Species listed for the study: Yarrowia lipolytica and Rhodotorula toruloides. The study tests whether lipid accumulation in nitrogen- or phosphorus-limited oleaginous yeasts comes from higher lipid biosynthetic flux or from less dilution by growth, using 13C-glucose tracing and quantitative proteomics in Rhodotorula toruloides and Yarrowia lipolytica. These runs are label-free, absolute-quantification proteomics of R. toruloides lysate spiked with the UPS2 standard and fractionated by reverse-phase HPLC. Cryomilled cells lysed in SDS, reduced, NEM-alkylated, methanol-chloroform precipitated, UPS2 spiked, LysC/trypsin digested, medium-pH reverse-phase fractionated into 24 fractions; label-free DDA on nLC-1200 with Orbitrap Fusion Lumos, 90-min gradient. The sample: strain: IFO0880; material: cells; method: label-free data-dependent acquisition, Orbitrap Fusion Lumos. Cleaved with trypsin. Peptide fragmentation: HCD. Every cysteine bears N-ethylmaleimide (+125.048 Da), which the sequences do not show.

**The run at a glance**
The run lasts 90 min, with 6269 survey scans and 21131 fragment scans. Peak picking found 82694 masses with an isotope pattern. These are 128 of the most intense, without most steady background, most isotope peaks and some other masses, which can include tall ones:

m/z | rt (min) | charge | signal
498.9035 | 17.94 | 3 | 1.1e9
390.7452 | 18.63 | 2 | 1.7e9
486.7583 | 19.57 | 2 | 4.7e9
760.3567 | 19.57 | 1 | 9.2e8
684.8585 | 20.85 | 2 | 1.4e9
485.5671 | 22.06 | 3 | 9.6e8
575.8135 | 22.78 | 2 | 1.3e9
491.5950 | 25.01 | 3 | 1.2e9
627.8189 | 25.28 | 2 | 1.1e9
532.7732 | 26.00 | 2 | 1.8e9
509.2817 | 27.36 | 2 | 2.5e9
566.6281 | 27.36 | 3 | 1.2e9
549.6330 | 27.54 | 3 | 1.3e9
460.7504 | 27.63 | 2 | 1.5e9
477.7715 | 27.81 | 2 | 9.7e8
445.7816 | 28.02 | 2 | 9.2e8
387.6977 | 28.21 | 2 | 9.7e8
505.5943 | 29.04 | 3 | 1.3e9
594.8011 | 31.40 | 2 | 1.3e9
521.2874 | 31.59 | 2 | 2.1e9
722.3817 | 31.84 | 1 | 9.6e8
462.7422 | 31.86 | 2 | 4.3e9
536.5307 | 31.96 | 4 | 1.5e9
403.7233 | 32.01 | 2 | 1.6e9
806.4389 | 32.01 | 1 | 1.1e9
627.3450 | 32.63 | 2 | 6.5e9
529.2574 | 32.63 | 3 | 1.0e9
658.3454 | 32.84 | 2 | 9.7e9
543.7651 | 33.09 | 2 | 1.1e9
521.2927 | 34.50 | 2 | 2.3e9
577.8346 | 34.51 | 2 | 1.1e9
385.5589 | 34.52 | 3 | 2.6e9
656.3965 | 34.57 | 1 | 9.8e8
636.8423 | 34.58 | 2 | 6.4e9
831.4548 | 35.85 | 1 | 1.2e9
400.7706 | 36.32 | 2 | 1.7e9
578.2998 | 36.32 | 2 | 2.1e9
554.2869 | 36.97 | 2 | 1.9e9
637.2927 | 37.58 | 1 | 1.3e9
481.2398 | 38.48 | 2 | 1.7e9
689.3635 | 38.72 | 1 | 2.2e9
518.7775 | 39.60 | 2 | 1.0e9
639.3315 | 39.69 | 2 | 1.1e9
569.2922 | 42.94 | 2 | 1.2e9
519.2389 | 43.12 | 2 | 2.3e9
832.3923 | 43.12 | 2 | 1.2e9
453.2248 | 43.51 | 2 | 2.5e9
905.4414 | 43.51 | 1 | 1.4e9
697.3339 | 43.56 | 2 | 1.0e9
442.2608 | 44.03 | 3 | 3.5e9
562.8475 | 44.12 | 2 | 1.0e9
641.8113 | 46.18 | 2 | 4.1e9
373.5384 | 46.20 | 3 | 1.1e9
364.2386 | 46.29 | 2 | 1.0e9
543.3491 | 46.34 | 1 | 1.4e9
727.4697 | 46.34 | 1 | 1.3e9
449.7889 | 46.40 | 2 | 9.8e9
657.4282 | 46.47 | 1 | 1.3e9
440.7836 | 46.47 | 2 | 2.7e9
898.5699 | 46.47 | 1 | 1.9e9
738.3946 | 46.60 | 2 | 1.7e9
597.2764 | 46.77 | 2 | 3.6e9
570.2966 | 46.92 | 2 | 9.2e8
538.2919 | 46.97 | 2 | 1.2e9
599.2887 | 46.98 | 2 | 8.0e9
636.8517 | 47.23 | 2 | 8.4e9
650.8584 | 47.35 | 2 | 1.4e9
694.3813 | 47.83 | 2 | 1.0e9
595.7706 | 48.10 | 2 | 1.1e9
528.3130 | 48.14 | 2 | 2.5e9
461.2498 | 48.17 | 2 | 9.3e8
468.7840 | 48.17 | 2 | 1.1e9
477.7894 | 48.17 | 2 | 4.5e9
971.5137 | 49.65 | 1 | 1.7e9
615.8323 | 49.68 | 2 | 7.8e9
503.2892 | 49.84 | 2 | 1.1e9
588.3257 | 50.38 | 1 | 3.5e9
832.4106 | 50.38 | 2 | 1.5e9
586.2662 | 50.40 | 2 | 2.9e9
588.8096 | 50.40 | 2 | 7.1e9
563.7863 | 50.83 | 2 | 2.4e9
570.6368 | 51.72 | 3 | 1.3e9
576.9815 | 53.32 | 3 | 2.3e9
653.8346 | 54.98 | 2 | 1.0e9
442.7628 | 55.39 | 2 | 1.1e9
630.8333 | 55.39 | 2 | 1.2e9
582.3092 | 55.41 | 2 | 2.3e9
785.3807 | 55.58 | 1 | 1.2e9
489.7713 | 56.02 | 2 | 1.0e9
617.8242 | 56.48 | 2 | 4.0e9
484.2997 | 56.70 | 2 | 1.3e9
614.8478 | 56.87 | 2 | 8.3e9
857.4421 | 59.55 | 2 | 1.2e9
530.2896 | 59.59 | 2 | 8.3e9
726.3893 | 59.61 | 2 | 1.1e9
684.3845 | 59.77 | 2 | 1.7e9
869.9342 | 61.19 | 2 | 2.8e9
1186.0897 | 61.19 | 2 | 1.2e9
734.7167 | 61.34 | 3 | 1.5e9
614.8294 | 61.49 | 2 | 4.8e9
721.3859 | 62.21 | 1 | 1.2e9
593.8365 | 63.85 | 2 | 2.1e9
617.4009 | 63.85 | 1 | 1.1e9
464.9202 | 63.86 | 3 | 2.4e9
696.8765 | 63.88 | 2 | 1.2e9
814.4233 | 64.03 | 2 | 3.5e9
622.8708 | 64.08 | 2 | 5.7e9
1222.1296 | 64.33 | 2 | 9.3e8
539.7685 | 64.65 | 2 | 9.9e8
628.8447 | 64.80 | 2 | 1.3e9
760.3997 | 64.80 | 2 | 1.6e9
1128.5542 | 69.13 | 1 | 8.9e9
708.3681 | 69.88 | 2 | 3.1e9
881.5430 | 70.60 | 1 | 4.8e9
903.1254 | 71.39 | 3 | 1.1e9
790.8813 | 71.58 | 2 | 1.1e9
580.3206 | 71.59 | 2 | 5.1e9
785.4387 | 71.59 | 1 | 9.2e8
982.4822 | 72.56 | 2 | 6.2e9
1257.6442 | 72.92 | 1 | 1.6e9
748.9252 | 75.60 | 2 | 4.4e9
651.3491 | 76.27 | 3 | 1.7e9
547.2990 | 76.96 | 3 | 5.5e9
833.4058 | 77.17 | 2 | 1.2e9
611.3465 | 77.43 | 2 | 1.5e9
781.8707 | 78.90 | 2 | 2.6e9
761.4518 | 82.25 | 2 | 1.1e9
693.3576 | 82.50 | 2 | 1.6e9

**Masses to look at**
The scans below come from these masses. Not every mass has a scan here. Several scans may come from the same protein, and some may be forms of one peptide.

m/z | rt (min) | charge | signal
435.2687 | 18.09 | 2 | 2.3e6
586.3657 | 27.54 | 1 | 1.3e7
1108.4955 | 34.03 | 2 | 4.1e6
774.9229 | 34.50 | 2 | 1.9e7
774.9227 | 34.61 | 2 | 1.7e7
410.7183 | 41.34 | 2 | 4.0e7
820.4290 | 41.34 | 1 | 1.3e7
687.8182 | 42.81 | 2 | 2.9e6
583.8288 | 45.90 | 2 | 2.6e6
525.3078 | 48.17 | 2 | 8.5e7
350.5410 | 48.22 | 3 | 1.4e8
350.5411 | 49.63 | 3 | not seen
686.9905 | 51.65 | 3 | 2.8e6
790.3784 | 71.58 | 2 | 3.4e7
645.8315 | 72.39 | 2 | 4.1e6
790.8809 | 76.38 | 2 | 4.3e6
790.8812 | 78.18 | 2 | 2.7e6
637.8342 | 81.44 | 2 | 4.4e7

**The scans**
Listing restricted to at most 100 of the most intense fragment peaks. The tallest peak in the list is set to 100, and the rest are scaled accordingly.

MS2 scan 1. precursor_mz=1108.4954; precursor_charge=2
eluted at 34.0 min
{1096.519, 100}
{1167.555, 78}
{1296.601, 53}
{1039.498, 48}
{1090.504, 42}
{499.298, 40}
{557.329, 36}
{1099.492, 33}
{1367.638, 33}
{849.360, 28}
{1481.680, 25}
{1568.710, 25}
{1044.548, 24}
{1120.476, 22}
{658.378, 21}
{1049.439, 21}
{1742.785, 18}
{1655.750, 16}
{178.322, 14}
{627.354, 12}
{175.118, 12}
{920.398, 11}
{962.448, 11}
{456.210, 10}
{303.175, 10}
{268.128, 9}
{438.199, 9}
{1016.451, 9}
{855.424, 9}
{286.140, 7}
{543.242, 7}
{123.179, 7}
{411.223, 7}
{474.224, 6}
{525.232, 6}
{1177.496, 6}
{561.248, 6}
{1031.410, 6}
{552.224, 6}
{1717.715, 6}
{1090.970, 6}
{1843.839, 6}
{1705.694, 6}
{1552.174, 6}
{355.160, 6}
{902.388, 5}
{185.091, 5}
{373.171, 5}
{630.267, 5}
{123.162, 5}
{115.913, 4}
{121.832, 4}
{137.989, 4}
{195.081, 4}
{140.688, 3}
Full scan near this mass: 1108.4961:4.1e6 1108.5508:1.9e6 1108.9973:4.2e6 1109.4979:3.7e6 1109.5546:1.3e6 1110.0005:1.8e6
Sequences that fit:
1) PSTSTSSSNAEAGPSCQPVQR (almost certain, 99%)
Annotation:
- 175.118: y1
- 185.091: b2
- 268.128: b3-H2O
- 286.140: b3
- 303.175: y2
- 355.160: b4-H2O
- 373.171: b4
- 456.210: b5-H2O
- 474.224: b5
- 499.298: y4
- 543.242: b6-H2O
- 561.248: b6
- 627.354: y5
- 630.267: b7-H2O
- 849.360: b9
- 855.424: y6
- 902.388: b10-H2O
- 920.398: b10
- 1016.451: y19++
- 1039.498: y8
- 1049.439: b11
- 1096.519: y9
- 1099.492: precursor-H2O++
- 1120.476: b12
- 1167.555: y10
- 1177.496: b13
- 1296.601: y11
- 1367.638: y12
- 1481.680: y13
- 1568.710: y14
- 1655.750: y15
- 1717.715: b17
- 1742.785: y16
- 1843.839: y17

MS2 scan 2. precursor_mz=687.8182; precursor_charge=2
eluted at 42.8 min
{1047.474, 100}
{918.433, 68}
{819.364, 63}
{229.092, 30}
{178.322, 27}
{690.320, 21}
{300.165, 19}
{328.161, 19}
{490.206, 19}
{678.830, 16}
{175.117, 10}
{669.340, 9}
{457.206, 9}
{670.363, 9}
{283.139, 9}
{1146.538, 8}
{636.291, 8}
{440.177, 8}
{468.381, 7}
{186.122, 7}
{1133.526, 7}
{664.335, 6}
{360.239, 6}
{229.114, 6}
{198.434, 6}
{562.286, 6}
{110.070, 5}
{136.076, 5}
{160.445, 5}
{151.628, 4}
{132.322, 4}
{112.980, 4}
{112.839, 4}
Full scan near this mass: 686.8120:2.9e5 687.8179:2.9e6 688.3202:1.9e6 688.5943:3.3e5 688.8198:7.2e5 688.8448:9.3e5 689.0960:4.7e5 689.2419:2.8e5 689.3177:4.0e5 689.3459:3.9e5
Sequences that fit:
1) GGNVEVETVSCR (almost certain, 99%)
Annotation:
- 175.117: y1
- 229.092: b3
- 300.165: a4
- 328.161: b4
- 440.177: b5-NH3
- 457.206: b5
- 490.206: y3
- 690.320: y5
- 819.364: y6
- 918.433: y7
- 1047.474: y8
- 1146.538: y9

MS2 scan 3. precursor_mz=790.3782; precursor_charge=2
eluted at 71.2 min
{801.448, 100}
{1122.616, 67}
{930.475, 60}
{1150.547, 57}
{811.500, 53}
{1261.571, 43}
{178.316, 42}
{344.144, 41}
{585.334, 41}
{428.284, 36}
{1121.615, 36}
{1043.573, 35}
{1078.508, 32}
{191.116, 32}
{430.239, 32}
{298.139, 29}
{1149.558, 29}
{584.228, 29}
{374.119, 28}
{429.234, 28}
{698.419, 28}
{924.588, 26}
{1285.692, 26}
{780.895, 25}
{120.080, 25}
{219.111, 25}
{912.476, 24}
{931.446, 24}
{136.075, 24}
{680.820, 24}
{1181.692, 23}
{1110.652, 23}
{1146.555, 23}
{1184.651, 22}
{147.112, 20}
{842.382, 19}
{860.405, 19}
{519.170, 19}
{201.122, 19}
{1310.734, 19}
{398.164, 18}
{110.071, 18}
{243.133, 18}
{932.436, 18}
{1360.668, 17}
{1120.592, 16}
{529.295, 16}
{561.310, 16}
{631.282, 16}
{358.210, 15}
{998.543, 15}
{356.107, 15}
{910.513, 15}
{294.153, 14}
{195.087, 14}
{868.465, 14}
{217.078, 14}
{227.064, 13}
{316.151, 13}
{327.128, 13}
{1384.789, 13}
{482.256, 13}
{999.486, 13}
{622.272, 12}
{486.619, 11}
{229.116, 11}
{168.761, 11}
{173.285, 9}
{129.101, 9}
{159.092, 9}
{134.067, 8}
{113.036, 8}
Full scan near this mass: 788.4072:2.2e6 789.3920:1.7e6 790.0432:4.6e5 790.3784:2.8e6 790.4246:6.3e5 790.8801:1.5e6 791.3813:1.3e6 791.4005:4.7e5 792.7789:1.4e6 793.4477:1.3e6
Sequences that fit:
1) EDEYLEPFEPAIK (highly likely, 95%)
Annotation:
- 120.080: imm. F
- 129.101: y1-H2O
- 136.075: imm. Y
- 147.112: y1
- 217.078: a2
- 227.064: b2-H2O
- 298.139: int(EPA)
- 356.107: b3-H2O
- 374.119: b3
- 428.284: y4
- 519.170: b4-H2O
- 801.448: y7
- 912.476: y8-H2O
- 1043.573: y9

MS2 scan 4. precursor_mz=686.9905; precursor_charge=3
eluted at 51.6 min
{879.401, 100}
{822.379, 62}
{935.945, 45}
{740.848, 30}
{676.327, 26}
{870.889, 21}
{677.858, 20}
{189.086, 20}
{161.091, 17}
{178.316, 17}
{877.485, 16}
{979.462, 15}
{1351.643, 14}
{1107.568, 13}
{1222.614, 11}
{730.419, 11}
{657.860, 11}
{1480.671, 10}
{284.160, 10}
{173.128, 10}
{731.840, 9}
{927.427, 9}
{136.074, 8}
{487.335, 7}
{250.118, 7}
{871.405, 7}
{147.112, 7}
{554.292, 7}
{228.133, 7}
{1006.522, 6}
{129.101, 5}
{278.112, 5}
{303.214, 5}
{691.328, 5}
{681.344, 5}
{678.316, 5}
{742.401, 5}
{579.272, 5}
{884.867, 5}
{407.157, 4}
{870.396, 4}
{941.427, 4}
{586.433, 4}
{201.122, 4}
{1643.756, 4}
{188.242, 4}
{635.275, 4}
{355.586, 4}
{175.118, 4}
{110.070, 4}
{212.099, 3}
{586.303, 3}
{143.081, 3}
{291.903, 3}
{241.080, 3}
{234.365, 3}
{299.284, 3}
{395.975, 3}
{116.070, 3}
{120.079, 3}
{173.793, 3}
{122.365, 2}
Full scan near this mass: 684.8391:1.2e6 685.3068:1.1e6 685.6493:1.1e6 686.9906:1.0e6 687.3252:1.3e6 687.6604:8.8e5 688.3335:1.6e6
Sequences that fit:
1) TSINYEEDTEFNEALRK (almost certain, 99%)
Annotation:
- 120.079: imm. F
- 129.101: y1-H2O
- 136.074: imm. Y
- 147.112: y1
- 161.091: a2
- 173.128: int(SI-CO)
- 189.086: b2
- 201.122: int(SI)
- 228.133: int(IN)
- 250.118: int(NY-CO)
- 278.112: int(NY)
- 284.160: b3-H2O
- 303.214: y2
- 407.157: int(NYE)
- 487.335: y4
- 554.292: y9++
- 579.272: b5
- 676.327: y11++
- 730.419: y6
- 731.840: y12-H2O++
- 740.848: y12++
- 822.379: y13++
- 870.396: y14-H2O++
- 870.889: y14-NH3++
- 877.485: y7
- 879.401: y14++
- 927.427: y15-NH3++
- 935.945: y15++
- 979.462: y16++
- 1006.522: y8
- 1107.568: y9
- 1222.614: y10
- 1351.643: y11
- 1480.671: y12
- 1643.756: y13

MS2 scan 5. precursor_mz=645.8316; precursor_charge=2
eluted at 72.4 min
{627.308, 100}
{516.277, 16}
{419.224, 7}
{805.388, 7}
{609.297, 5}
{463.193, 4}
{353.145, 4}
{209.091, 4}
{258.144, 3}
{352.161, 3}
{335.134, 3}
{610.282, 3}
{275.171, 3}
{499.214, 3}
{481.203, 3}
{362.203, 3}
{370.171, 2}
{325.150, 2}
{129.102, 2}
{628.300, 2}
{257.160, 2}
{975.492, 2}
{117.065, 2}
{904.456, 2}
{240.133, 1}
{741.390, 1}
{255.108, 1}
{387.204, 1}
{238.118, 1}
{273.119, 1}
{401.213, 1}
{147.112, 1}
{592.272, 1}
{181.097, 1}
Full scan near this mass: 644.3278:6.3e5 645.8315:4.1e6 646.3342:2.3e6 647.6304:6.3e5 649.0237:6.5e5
Sequences that fit:
1) LAMAVPDM[Oxidation]WIK (highly likely, 90%)
Annotation:
- 129.102: y1-H2O
- 147.112: y1
- 387.204: b4
- 741.390: y6-CH4SO
- 805.388: y6
- 904.456: y7
- 975.492: y8

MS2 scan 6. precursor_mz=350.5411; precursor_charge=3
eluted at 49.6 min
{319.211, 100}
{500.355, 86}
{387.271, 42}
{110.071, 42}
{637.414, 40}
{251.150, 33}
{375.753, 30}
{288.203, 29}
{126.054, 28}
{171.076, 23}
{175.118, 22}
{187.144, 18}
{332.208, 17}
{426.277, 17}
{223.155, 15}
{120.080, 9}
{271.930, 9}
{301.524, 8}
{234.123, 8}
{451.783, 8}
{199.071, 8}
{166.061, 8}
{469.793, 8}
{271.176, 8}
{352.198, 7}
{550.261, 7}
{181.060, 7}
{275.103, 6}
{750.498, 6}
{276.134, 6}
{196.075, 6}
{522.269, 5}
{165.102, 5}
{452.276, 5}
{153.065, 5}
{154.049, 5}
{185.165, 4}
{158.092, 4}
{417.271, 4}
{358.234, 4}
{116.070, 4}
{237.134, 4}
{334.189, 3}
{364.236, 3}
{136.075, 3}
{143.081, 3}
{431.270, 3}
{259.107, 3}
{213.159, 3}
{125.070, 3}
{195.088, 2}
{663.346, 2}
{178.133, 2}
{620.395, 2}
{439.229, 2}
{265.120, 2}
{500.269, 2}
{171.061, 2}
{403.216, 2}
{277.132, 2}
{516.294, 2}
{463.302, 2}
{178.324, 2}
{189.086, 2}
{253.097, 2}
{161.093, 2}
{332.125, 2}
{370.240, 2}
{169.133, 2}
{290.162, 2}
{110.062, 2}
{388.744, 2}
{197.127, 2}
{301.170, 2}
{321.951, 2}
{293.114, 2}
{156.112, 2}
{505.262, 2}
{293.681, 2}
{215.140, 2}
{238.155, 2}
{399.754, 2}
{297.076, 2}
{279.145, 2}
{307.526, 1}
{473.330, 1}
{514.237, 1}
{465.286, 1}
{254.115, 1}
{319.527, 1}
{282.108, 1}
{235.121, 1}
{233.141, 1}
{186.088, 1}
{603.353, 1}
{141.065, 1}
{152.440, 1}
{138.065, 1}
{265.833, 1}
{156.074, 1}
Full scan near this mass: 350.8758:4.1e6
Sequences that fit:
1) HSPDLLVIR (highly likely, 90%)
Annotation:
- 110.071: imm. H
- 158.092: y1-NH3
- 175.118: y1
- 271.176: y2-NH3
- 288.203: y2
- 387.271: y3
- 500.355: y4
- 522.269: a5
- 550.261: b5
- 663.346: b6

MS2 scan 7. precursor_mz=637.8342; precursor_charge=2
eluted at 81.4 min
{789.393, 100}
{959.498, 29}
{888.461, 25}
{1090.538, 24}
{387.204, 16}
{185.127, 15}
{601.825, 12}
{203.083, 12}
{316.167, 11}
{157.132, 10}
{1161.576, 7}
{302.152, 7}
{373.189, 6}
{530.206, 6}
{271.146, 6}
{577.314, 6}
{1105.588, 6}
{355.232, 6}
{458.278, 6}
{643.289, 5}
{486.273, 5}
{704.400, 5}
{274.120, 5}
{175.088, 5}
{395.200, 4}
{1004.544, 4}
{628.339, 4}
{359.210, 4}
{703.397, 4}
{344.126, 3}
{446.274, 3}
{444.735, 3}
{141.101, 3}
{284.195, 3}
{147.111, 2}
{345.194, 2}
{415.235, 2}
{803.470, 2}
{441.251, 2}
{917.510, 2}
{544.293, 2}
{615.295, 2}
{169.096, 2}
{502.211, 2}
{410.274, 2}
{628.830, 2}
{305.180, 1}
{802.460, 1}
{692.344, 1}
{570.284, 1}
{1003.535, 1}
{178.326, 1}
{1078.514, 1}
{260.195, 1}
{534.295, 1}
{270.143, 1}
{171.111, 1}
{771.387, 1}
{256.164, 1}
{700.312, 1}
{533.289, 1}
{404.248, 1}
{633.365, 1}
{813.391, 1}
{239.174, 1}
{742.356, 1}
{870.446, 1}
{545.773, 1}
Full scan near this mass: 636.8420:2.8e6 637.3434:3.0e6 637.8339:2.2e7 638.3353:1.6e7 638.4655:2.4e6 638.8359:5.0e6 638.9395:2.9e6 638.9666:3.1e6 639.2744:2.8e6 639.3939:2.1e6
Compared with scan 5, the neutral mass is about 15.99 Da lighter. Recurring here: that scan's b4 and y1. Moved by the same mass: scan 5's y6 to 789.393, y7 to 888.461, y8 to 959.498.
Sequences that fit:
1) LAMAVPDMWIK (almost certain, 99%)
Annotation:
- 147.111: y1
- 157.132: a2
- 171.111: int(AV)
- 175.088: int(AM-CO)
- 185.127: b2
- 203.083: int(AM)
- 260.195: y2
- 274.120: int(AMA)
- 302.152: int(MAV)
- 316.167: b3
- 344.126: int(PDM)
- 359.210: a4
- 373.189: int(AMAV)
- 387.204: b4
- 395.200: y6++
- 444.735: y7++
- 446.274: y3
- 458.278: a5
- 486.273: b5
- 530.206: int(PDMW)
- 545.773: y9++
- 577.314: y4
- 628.830: precursor-H2O++
- 643.289: int(PDMWI)
- 692.344: y5
- 771.387: y6-H2O
- 789.393: y6
- 870.446: y7-H2O
- 888.461: y7
- 959.498: y8
- 1090.538: y9
- 1161.576: y10
Probable co-eluting peptide: APTSNVAVEVGTK, charge 2, m/z 636.84; its peaks: b2 169.096, b3 270.143, y3 305.180, y4 404.248, y5 533.289, b6 570.284, y7 703.397, y8 802.460, y10 1003.535

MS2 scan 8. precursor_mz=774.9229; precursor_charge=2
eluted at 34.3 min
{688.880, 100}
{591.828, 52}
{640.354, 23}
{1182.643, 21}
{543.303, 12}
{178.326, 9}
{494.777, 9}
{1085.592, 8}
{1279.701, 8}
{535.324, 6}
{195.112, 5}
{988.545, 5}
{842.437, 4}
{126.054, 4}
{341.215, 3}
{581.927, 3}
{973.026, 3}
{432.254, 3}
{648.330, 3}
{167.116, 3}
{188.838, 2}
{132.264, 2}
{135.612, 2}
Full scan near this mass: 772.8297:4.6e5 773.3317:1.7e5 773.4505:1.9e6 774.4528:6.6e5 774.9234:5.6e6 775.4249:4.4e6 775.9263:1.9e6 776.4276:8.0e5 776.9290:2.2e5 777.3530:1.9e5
Sequences that fit:
1) TAPPPPPPTSAPPPPK (highly likely, 90%)
Annotation:
- 167.116: int(PP-CO)
- 195.112: int(PP)
- 341.215: y3
- 494.777: y10++
- 535.324: y5
- 543.303: y11++
- 591.828: y12++
- 640.354: y13++
- 688.880: y14++
- 988.545: y10
- 1085.592: y11
- 1182.643: y12
- 1279.701: y13

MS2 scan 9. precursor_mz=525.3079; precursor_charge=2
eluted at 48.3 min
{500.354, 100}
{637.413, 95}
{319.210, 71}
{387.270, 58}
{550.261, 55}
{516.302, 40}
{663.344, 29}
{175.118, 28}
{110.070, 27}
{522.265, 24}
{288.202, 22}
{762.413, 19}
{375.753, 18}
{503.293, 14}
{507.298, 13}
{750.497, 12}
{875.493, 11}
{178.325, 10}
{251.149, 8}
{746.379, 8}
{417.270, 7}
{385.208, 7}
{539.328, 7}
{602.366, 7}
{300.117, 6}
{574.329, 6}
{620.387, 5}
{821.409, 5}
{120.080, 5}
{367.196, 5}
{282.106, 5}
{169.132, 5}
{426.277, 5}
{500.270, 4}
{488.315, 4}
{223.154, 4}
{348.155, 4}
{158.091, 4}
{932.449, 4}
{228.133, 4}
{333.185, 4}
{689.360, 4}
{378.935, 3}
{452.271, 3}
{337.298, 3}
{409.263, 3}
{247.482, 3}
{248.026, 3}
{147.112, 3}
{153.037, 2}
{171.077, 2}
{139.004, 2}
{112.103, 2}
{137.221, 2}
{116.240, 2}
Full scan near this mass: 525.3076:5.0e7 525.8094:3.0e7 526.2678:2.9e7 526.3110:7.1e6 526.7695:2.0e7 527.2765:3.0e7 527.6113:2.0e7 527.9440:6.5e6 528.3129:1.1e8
Same neutral mass as scan 6, in a different charge state. Recurring here: scan 6's b5, b6, y1, y2, y3 and y4.
Sequences that fit:
1) HSPDLLVIR (highly likely, 85%)
2) another sequence or form (less likely, 15%)
Annotation:
- 110.070: imm. H
- 158.091: y1-NH3
- 175.118: y1
- 282.106: int(SPD-H2O)
- 288.202: y2
- 300.117: int(SPD)
- 387.270: y3
- 500.354: y4
- 516.302: precursor-H2O++
- 522.265: a5
- 550.261: b5
- 663.344: b6
- 762.413: b7
- 875.493: b8

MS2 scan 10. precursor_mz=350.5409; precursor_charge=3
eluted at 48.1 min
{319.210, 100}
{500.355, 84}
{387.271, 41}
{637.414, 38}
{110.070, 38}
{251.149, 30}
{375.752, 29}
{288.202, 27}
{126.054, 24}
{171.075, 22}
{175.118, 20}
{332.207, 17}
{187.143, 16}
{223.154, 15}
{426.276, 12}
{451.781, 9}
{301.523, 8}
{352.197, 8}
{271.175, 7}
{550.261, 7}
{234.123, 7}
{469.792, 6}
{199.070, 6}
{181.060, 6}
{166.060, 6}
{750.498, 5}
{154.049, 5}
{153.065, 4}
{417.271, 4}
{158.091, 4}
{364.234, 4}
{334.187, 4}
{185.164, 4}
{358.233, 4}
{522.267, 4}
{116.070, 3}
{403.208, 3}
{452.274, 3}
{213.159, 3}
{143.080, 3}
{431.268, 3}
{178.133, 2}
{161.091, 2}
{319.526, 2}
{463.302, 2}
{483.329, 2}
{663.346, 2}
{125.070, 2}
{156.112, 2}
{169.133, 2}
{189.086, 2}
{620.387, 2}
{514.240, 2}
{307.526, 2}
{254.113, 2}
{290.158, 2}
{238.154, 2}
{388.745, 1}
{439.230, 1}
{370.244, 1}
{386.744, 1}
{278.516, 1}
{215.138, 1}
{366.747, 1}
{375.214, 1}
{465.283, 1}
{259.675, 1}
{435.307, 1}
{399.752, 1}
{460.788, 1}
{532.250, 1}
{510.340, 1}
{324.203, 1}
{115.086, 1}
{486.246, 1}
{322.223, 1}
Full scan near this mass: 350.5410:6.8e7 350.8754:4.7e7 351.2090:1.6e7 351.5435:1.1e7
The same neutral mass as scan 9, at another charge and at about the same time. The peaks in common include scan 9's b5, b6, y1, y2, y3 and y4.
Sequences that fit:
1) HSPDLLVIR (almost certain, 98%)
Annotation:
- 110.070: imm. H
- 158.091: y1-NH3
- 175.118: y1
- 271.175: y2-NH3
- 288.202: y2
- 370.244: y3-NH3
- 387.271: y3
- 483.329: y4-NH3
- 500.355: y4
- 522.267: a5
- 532.250: b5-H2O
- 550.261: b5
- 663.346: b6

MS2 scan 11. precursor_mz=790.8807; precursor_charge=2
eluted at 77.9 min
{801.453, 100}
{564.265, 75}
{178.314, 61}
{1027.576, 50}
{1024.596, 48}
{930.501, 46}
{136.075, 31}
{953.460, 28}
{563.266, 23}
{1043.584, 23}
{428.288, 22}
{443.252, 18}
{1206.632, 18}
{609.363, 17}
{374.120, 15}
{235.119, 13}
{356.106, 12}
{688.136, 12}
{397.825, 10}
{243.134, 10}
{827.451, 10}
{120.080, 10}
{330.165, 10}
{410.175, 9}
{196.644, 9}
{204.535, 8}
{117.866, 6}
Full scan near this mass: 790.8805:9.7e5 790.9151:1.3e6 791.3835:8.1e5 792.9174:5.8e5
Sequences that fit:
1) EDEYLEPFEPAIK isolated at M+1 (highly likely, 90%)
Annotation:
- 120.080: imm. F
- 136.075: imm. Y
- 356.106: b3-H2O
- 374.120: b3
- 428.288: y4
- 801.453: y7
- 930.501: y8
- 1043.584: y9
- 1206.632: y10

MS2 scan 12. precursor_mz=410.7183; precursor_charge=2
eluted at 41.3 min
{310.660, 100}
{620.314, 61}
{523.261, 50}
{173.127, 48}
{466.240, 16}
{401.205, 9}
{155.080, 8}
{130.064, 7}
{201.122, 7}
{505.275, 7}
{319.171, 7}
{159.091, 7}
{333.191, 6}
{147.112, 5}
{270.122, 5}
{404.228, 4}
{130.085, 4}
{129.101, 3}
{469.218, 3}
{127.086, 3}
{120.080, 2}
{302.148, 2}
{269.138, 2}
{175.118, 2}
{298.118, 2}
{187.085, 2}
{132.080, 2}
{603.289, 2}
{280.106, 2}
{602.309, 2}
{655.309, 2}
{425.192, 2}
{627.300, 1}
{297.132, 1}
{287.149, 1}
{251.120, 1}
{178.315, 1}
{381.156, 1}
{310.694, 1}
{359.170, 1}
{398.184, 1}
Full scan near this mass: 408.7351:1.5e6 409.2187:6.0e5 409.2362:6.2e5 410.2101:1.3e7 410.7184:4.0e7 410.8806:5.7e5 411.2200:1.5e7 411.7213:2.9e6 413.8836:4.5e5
Sequences that fit:
1) SLPGFGSR (highly likely, 90%)
Annotation:
- 120.080: imm. F
- 127.086: int(PG-CO)
- 155.080: int(PG)
- 173.127: a2
- 175.118: y1
- 201.122: b2
- 302.148: y3-NH3
- 310.660: y6++
- 319.171: y3
- 359.170: int(PGFG)
- 466.240: y4
- 523.261: y5
- 602.309: y6-H2O
- 603.289: y6-NH3
- 620.314: y6

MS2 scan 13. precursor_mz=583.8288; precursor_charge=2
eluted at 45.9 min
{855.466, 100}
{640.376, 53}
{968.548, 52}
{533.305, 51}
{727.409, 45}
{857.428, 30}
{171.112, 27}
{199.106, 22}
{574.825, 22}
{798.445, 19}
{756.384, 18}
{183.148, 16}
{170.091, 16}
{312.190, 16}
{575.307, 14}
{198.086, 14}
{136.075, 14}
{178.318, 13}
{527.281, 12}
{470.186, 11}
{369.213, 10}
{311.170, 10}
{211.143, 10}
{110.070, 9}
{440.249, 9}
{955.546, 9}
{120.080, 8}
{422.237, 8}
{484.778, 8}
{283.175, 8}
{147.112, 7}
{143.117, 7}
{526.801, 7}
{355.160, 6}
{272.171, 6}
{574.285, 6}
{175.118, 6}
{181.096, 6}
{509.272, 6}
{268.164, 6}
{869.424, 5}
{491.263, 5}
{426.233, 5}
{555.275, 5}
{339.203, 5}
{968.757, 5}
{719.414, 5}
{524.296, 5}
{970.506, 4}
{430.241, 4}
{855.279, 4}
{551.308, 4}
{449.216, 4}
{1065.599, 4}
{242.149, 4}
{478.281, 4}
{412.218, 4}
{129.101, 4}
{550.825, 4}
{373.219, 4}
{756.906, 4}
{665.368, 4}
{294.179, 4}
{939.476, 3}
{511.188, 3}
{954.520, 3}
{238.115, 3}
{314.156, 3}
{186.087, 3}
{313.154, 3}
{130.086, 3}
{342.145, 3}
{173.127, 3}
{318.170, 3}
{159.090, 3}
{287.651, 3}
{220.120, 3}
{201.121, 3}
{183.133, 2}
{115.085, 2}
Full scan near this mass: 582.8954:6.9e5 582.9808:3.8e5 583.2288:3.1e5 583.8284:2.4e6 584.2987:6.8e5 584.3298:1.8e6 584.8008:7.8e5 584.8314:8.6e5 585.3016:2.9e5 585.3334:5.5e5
Sequences that fit:
1) TPLGASPLGTPR (almost certain, 99%)
Annotation:
- 171.112: a2
- 175.118: y1
- 181.096: b2-H2O
- 183.148: int(PL-CO)
- 199.106: b2
- 211.143: int(PL)
- 242.149: int(LGA)
- 268.164: int(PLG)
- 272.171: y2
- 294.179: b3-H2O
- 312.190: b3
- 339.203: int(PLGA)
- 369.213: b4
- 373.219: y3
- 422.237: b5-H2O
- 426.233: int(PLGAS)
- 430.241: y4
- 440.249: b5
- 484.778: y10++
- 509.272: b6-H2O
- 524.296: y11-H2O++
- 527.281: b6
- 533.305: y11++
- 574.825: precursor-H2O++
- 640.376: y6
- 719.414: b8-H2O
- 727.409: y7
- 798.445: y8
- 855.466: y9
- 968.548: y10
- 1065.599: y11

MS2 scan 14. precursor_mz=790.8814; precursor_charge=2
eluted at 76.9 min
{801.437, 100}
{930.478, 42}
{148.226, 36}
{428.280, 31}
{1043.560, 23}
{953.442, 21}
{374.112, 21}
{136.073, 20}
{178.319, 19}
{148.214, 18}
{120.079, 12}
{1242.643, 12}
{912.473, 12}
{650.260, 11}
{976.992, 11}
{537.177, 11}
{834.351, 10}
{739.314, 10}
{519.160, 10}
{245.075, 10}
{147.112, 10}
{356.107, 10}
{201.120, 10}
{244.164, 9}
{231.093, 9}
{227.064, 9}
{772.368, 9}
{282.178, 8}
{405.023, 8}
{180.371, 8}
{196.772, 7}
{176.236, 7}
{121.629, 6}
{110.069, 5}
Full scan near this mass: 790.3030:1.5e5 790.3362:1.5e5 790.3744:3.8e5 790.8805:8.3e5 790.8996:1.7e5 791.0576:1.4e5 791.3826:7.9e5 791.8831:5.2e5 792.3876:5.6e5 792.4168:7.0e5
Sequences that fit:
1) EDEYLEPFEPAIK isolated at M+1 (almost certain, 99%)
Annotation:
- 120.079: imm. F
- 136.073: imm. Y
- 147.112: y1
- 227.064: b2-H2O
- 245.075: b2
- 282.178: int(PAI)
- 356.107: b3-H2O
- 374.112: b3
- 428.280: y4
- 519.160: b4-H2O
- 537.177: b4
- 650.260: b5
- 801.437: y7
- 912.473: y8-H2O
- 930.478: y8
- 1043.560: y9

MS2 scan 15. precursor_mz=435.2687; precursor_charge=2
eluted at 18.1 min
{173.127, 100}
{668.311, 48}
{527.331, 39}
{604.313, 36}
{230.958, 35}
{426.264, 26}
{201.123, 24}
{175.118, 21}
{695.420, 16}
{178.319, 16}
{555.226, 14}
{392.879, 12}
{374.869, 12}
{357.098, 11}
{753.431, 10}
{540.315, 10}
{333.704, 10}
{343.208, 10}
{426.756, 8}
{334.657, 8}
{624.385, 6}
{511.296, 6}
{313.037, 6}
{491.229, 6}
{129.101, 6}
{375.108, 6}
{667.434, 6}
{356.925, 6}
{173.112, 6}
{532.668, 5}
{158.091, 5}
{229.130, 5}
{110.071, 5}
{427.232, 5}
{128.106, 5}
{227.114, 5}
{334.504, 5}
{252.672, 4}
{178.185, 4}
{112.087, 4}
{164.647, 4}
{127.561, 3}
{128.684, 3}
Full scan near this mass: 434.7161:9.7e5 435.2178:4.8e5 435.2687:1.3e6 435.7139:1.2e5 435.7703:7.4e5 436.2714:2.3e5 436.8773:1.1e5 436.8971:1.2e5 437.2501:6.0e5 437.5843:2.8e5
Sequences that fit:
1) SVRALPAR (about even, 50%)
2) another sequence or form (about even, 50%)
Annotation:
- 112.087: imm. R-NH3
- 158.091: y1-NH3
- 175.118: y1
- 229.130: y2-NH3
- 333.704: y6-NH3++
- 343.208: b3
- 426.264: precursor-H2O++
- 426.756: precursor-NH3++
- 527.331: b5
- 624.385: b6
- 695.420: b7

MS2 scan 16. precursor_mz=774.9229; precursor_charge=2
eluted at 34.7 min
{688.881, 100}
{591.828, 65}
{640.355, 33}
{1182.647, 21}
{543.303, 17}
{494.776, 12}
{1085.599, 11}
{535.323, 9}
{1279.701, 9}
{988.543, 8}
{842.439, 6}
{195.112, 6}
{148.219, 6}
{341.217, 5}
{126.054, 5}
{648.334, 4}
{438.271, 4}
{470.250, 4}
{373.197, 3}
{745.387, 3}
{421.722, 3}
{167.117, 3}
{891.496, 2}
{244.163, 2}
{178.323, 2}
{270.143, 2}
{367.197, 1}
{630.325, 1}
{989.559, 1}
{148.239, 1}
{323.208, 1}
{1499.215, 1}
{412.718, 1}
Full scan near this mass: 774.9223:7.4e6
Same precursor as scan 8 and at about the same time. Recurring here: scan 8's y10++, y11, y11++, y12, y12++, y13, y13++ and y14++.
Sequences that fit:
1) TAPPPPPPTSAPPPPK (almost certain, 99%)
Annotation:
- 167.117: int(PP-CO)
- 195.112: int(PP)
- 244.163: y2
- 270.143: b3
- 323.208: y3-H2O
- 341.217: y3
- 367.197: b4
- 438.271: y4
- 494.776: y10++
- 535.323: y5
- 543.303: y11++
- 591.828: y12++
- 640.355: y13++
- 688.881: y14++
- 891.496: y9
- 988.543: y10
- 1085.599: y11
- 1182.647: y12
- 1279.701: y13

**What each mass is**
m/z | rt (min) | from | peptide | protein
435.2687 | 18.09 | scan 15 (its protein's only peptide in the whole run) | SVRALPAR (uncertain) | BY PROTMAP: gi|342320065|gb|EGU12008.1| Pol-like protein [Rhodotorula glutinis ATCC 204091] (A0A0K3C890), if the peptide is right (rests on one peptide)
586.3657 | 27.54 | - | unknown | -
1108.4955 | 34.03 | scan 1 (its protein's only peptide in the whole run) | PSTSTSSSNAEAGPSCQPVQR | Uncharacterized protein (A0A0K3CFQ8) (rests on one peptide)
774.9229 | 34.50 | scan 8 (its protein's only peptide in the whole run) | TAPPPPPPTSAPPPPK | BY PROTMAP: gi|342321297|gb|EGU13231.1| putative Transporter [Rhodotorula glutinis ATCC 204091] (A0A0K3CJN8) (rests on one peptide)
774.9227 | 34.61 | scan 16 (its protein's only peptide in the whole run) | TAPPPPPPTSAPPPPK | BY PROTMAP: gi|342321297|gb|EGU13231.1| putative Transporter [Rhodotorula glutinis ATCC 204091] (A0A0K3CJN8) (rests on one peptide)
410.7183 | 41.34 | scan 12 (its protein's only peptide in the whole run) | SLPGFGSR | RHTO0S05e03752g1_1 (A0A061ATH2) (rests on one peptide)
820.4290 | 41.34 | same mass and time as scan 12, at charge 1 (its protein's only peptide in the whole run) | SLPGFGSR | RHTO0S05e03752g1_1 (A0A061ATH2) (rests on one peptide)
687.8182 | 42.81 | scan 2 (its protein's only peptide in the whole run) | GGNVEVETVSCR | Uncharacterized protein (A0A0K3CSM9) (rests on one peptide)
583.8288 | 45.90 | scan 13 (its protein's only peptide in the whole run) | TPLGASPLGTPR | Proteophosphoglycan ppg4 (A0A2T0A7H0) (rests on one peptide)
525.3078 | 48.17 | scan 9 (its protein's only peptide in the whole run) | HSPDLLVIR | Uncharacterized protein (A0A0K3C955) (rests on one peptide)
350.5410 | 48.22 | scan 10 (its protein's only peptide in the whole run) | HSPDLLVIR | Uncharacterized protein (A0A0K3C955) (rests on one peptide)
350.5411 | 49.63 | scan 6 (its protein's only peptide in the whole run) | HSPDLLVIR | Uncharacterized protein (A0A0K3C955) (rests on one peptide)
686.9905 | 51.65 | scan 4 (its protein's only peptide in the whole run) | TSINYEEDTEFNEALRK | BY PROTMAP: gi|647398343|emb|CDR42166.1| RHTO0S06e10528g1_1 [Rhodosporidium toruloides] (A0A0K3CCN0) (rests on one peptide)
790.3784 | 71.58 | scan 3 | EDEYLEPFEPAIK | 1,4-alpha-glucan-branching enzyme (A0A0K3CA92)
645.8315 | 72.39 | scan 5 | LAMAVPDM[Oxidation]WIK | 1,4-alpha-glucan-branching enzyme (A0A0K3CA92)
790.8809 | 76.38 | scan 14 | EDEYLEPFEPAIK isolated at M+1 | 1,4-alpha-glucan-branching enzyme (A0A0K3CA92)
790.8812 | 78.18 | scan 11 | EDEYLEPFEPAIK isolated at M+1 | 1,4-alpha-glucan-branching enzyme (A0A0K3CA92)
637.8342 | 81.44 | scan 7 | LAMAVPDMWIK | 1,4-alpha-glucan-branching enzyme (A0A0K3CA92)

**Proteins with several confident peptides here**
- Scans 3, 5, 7, 11 and 14: 2 peptides of 1,4-alpha-glucan-branching enzyme (FGENESH: predicted gene_2.602, A0A0K3CA92). These scans cover residues 26-38 and 430-440 of its 693 residues.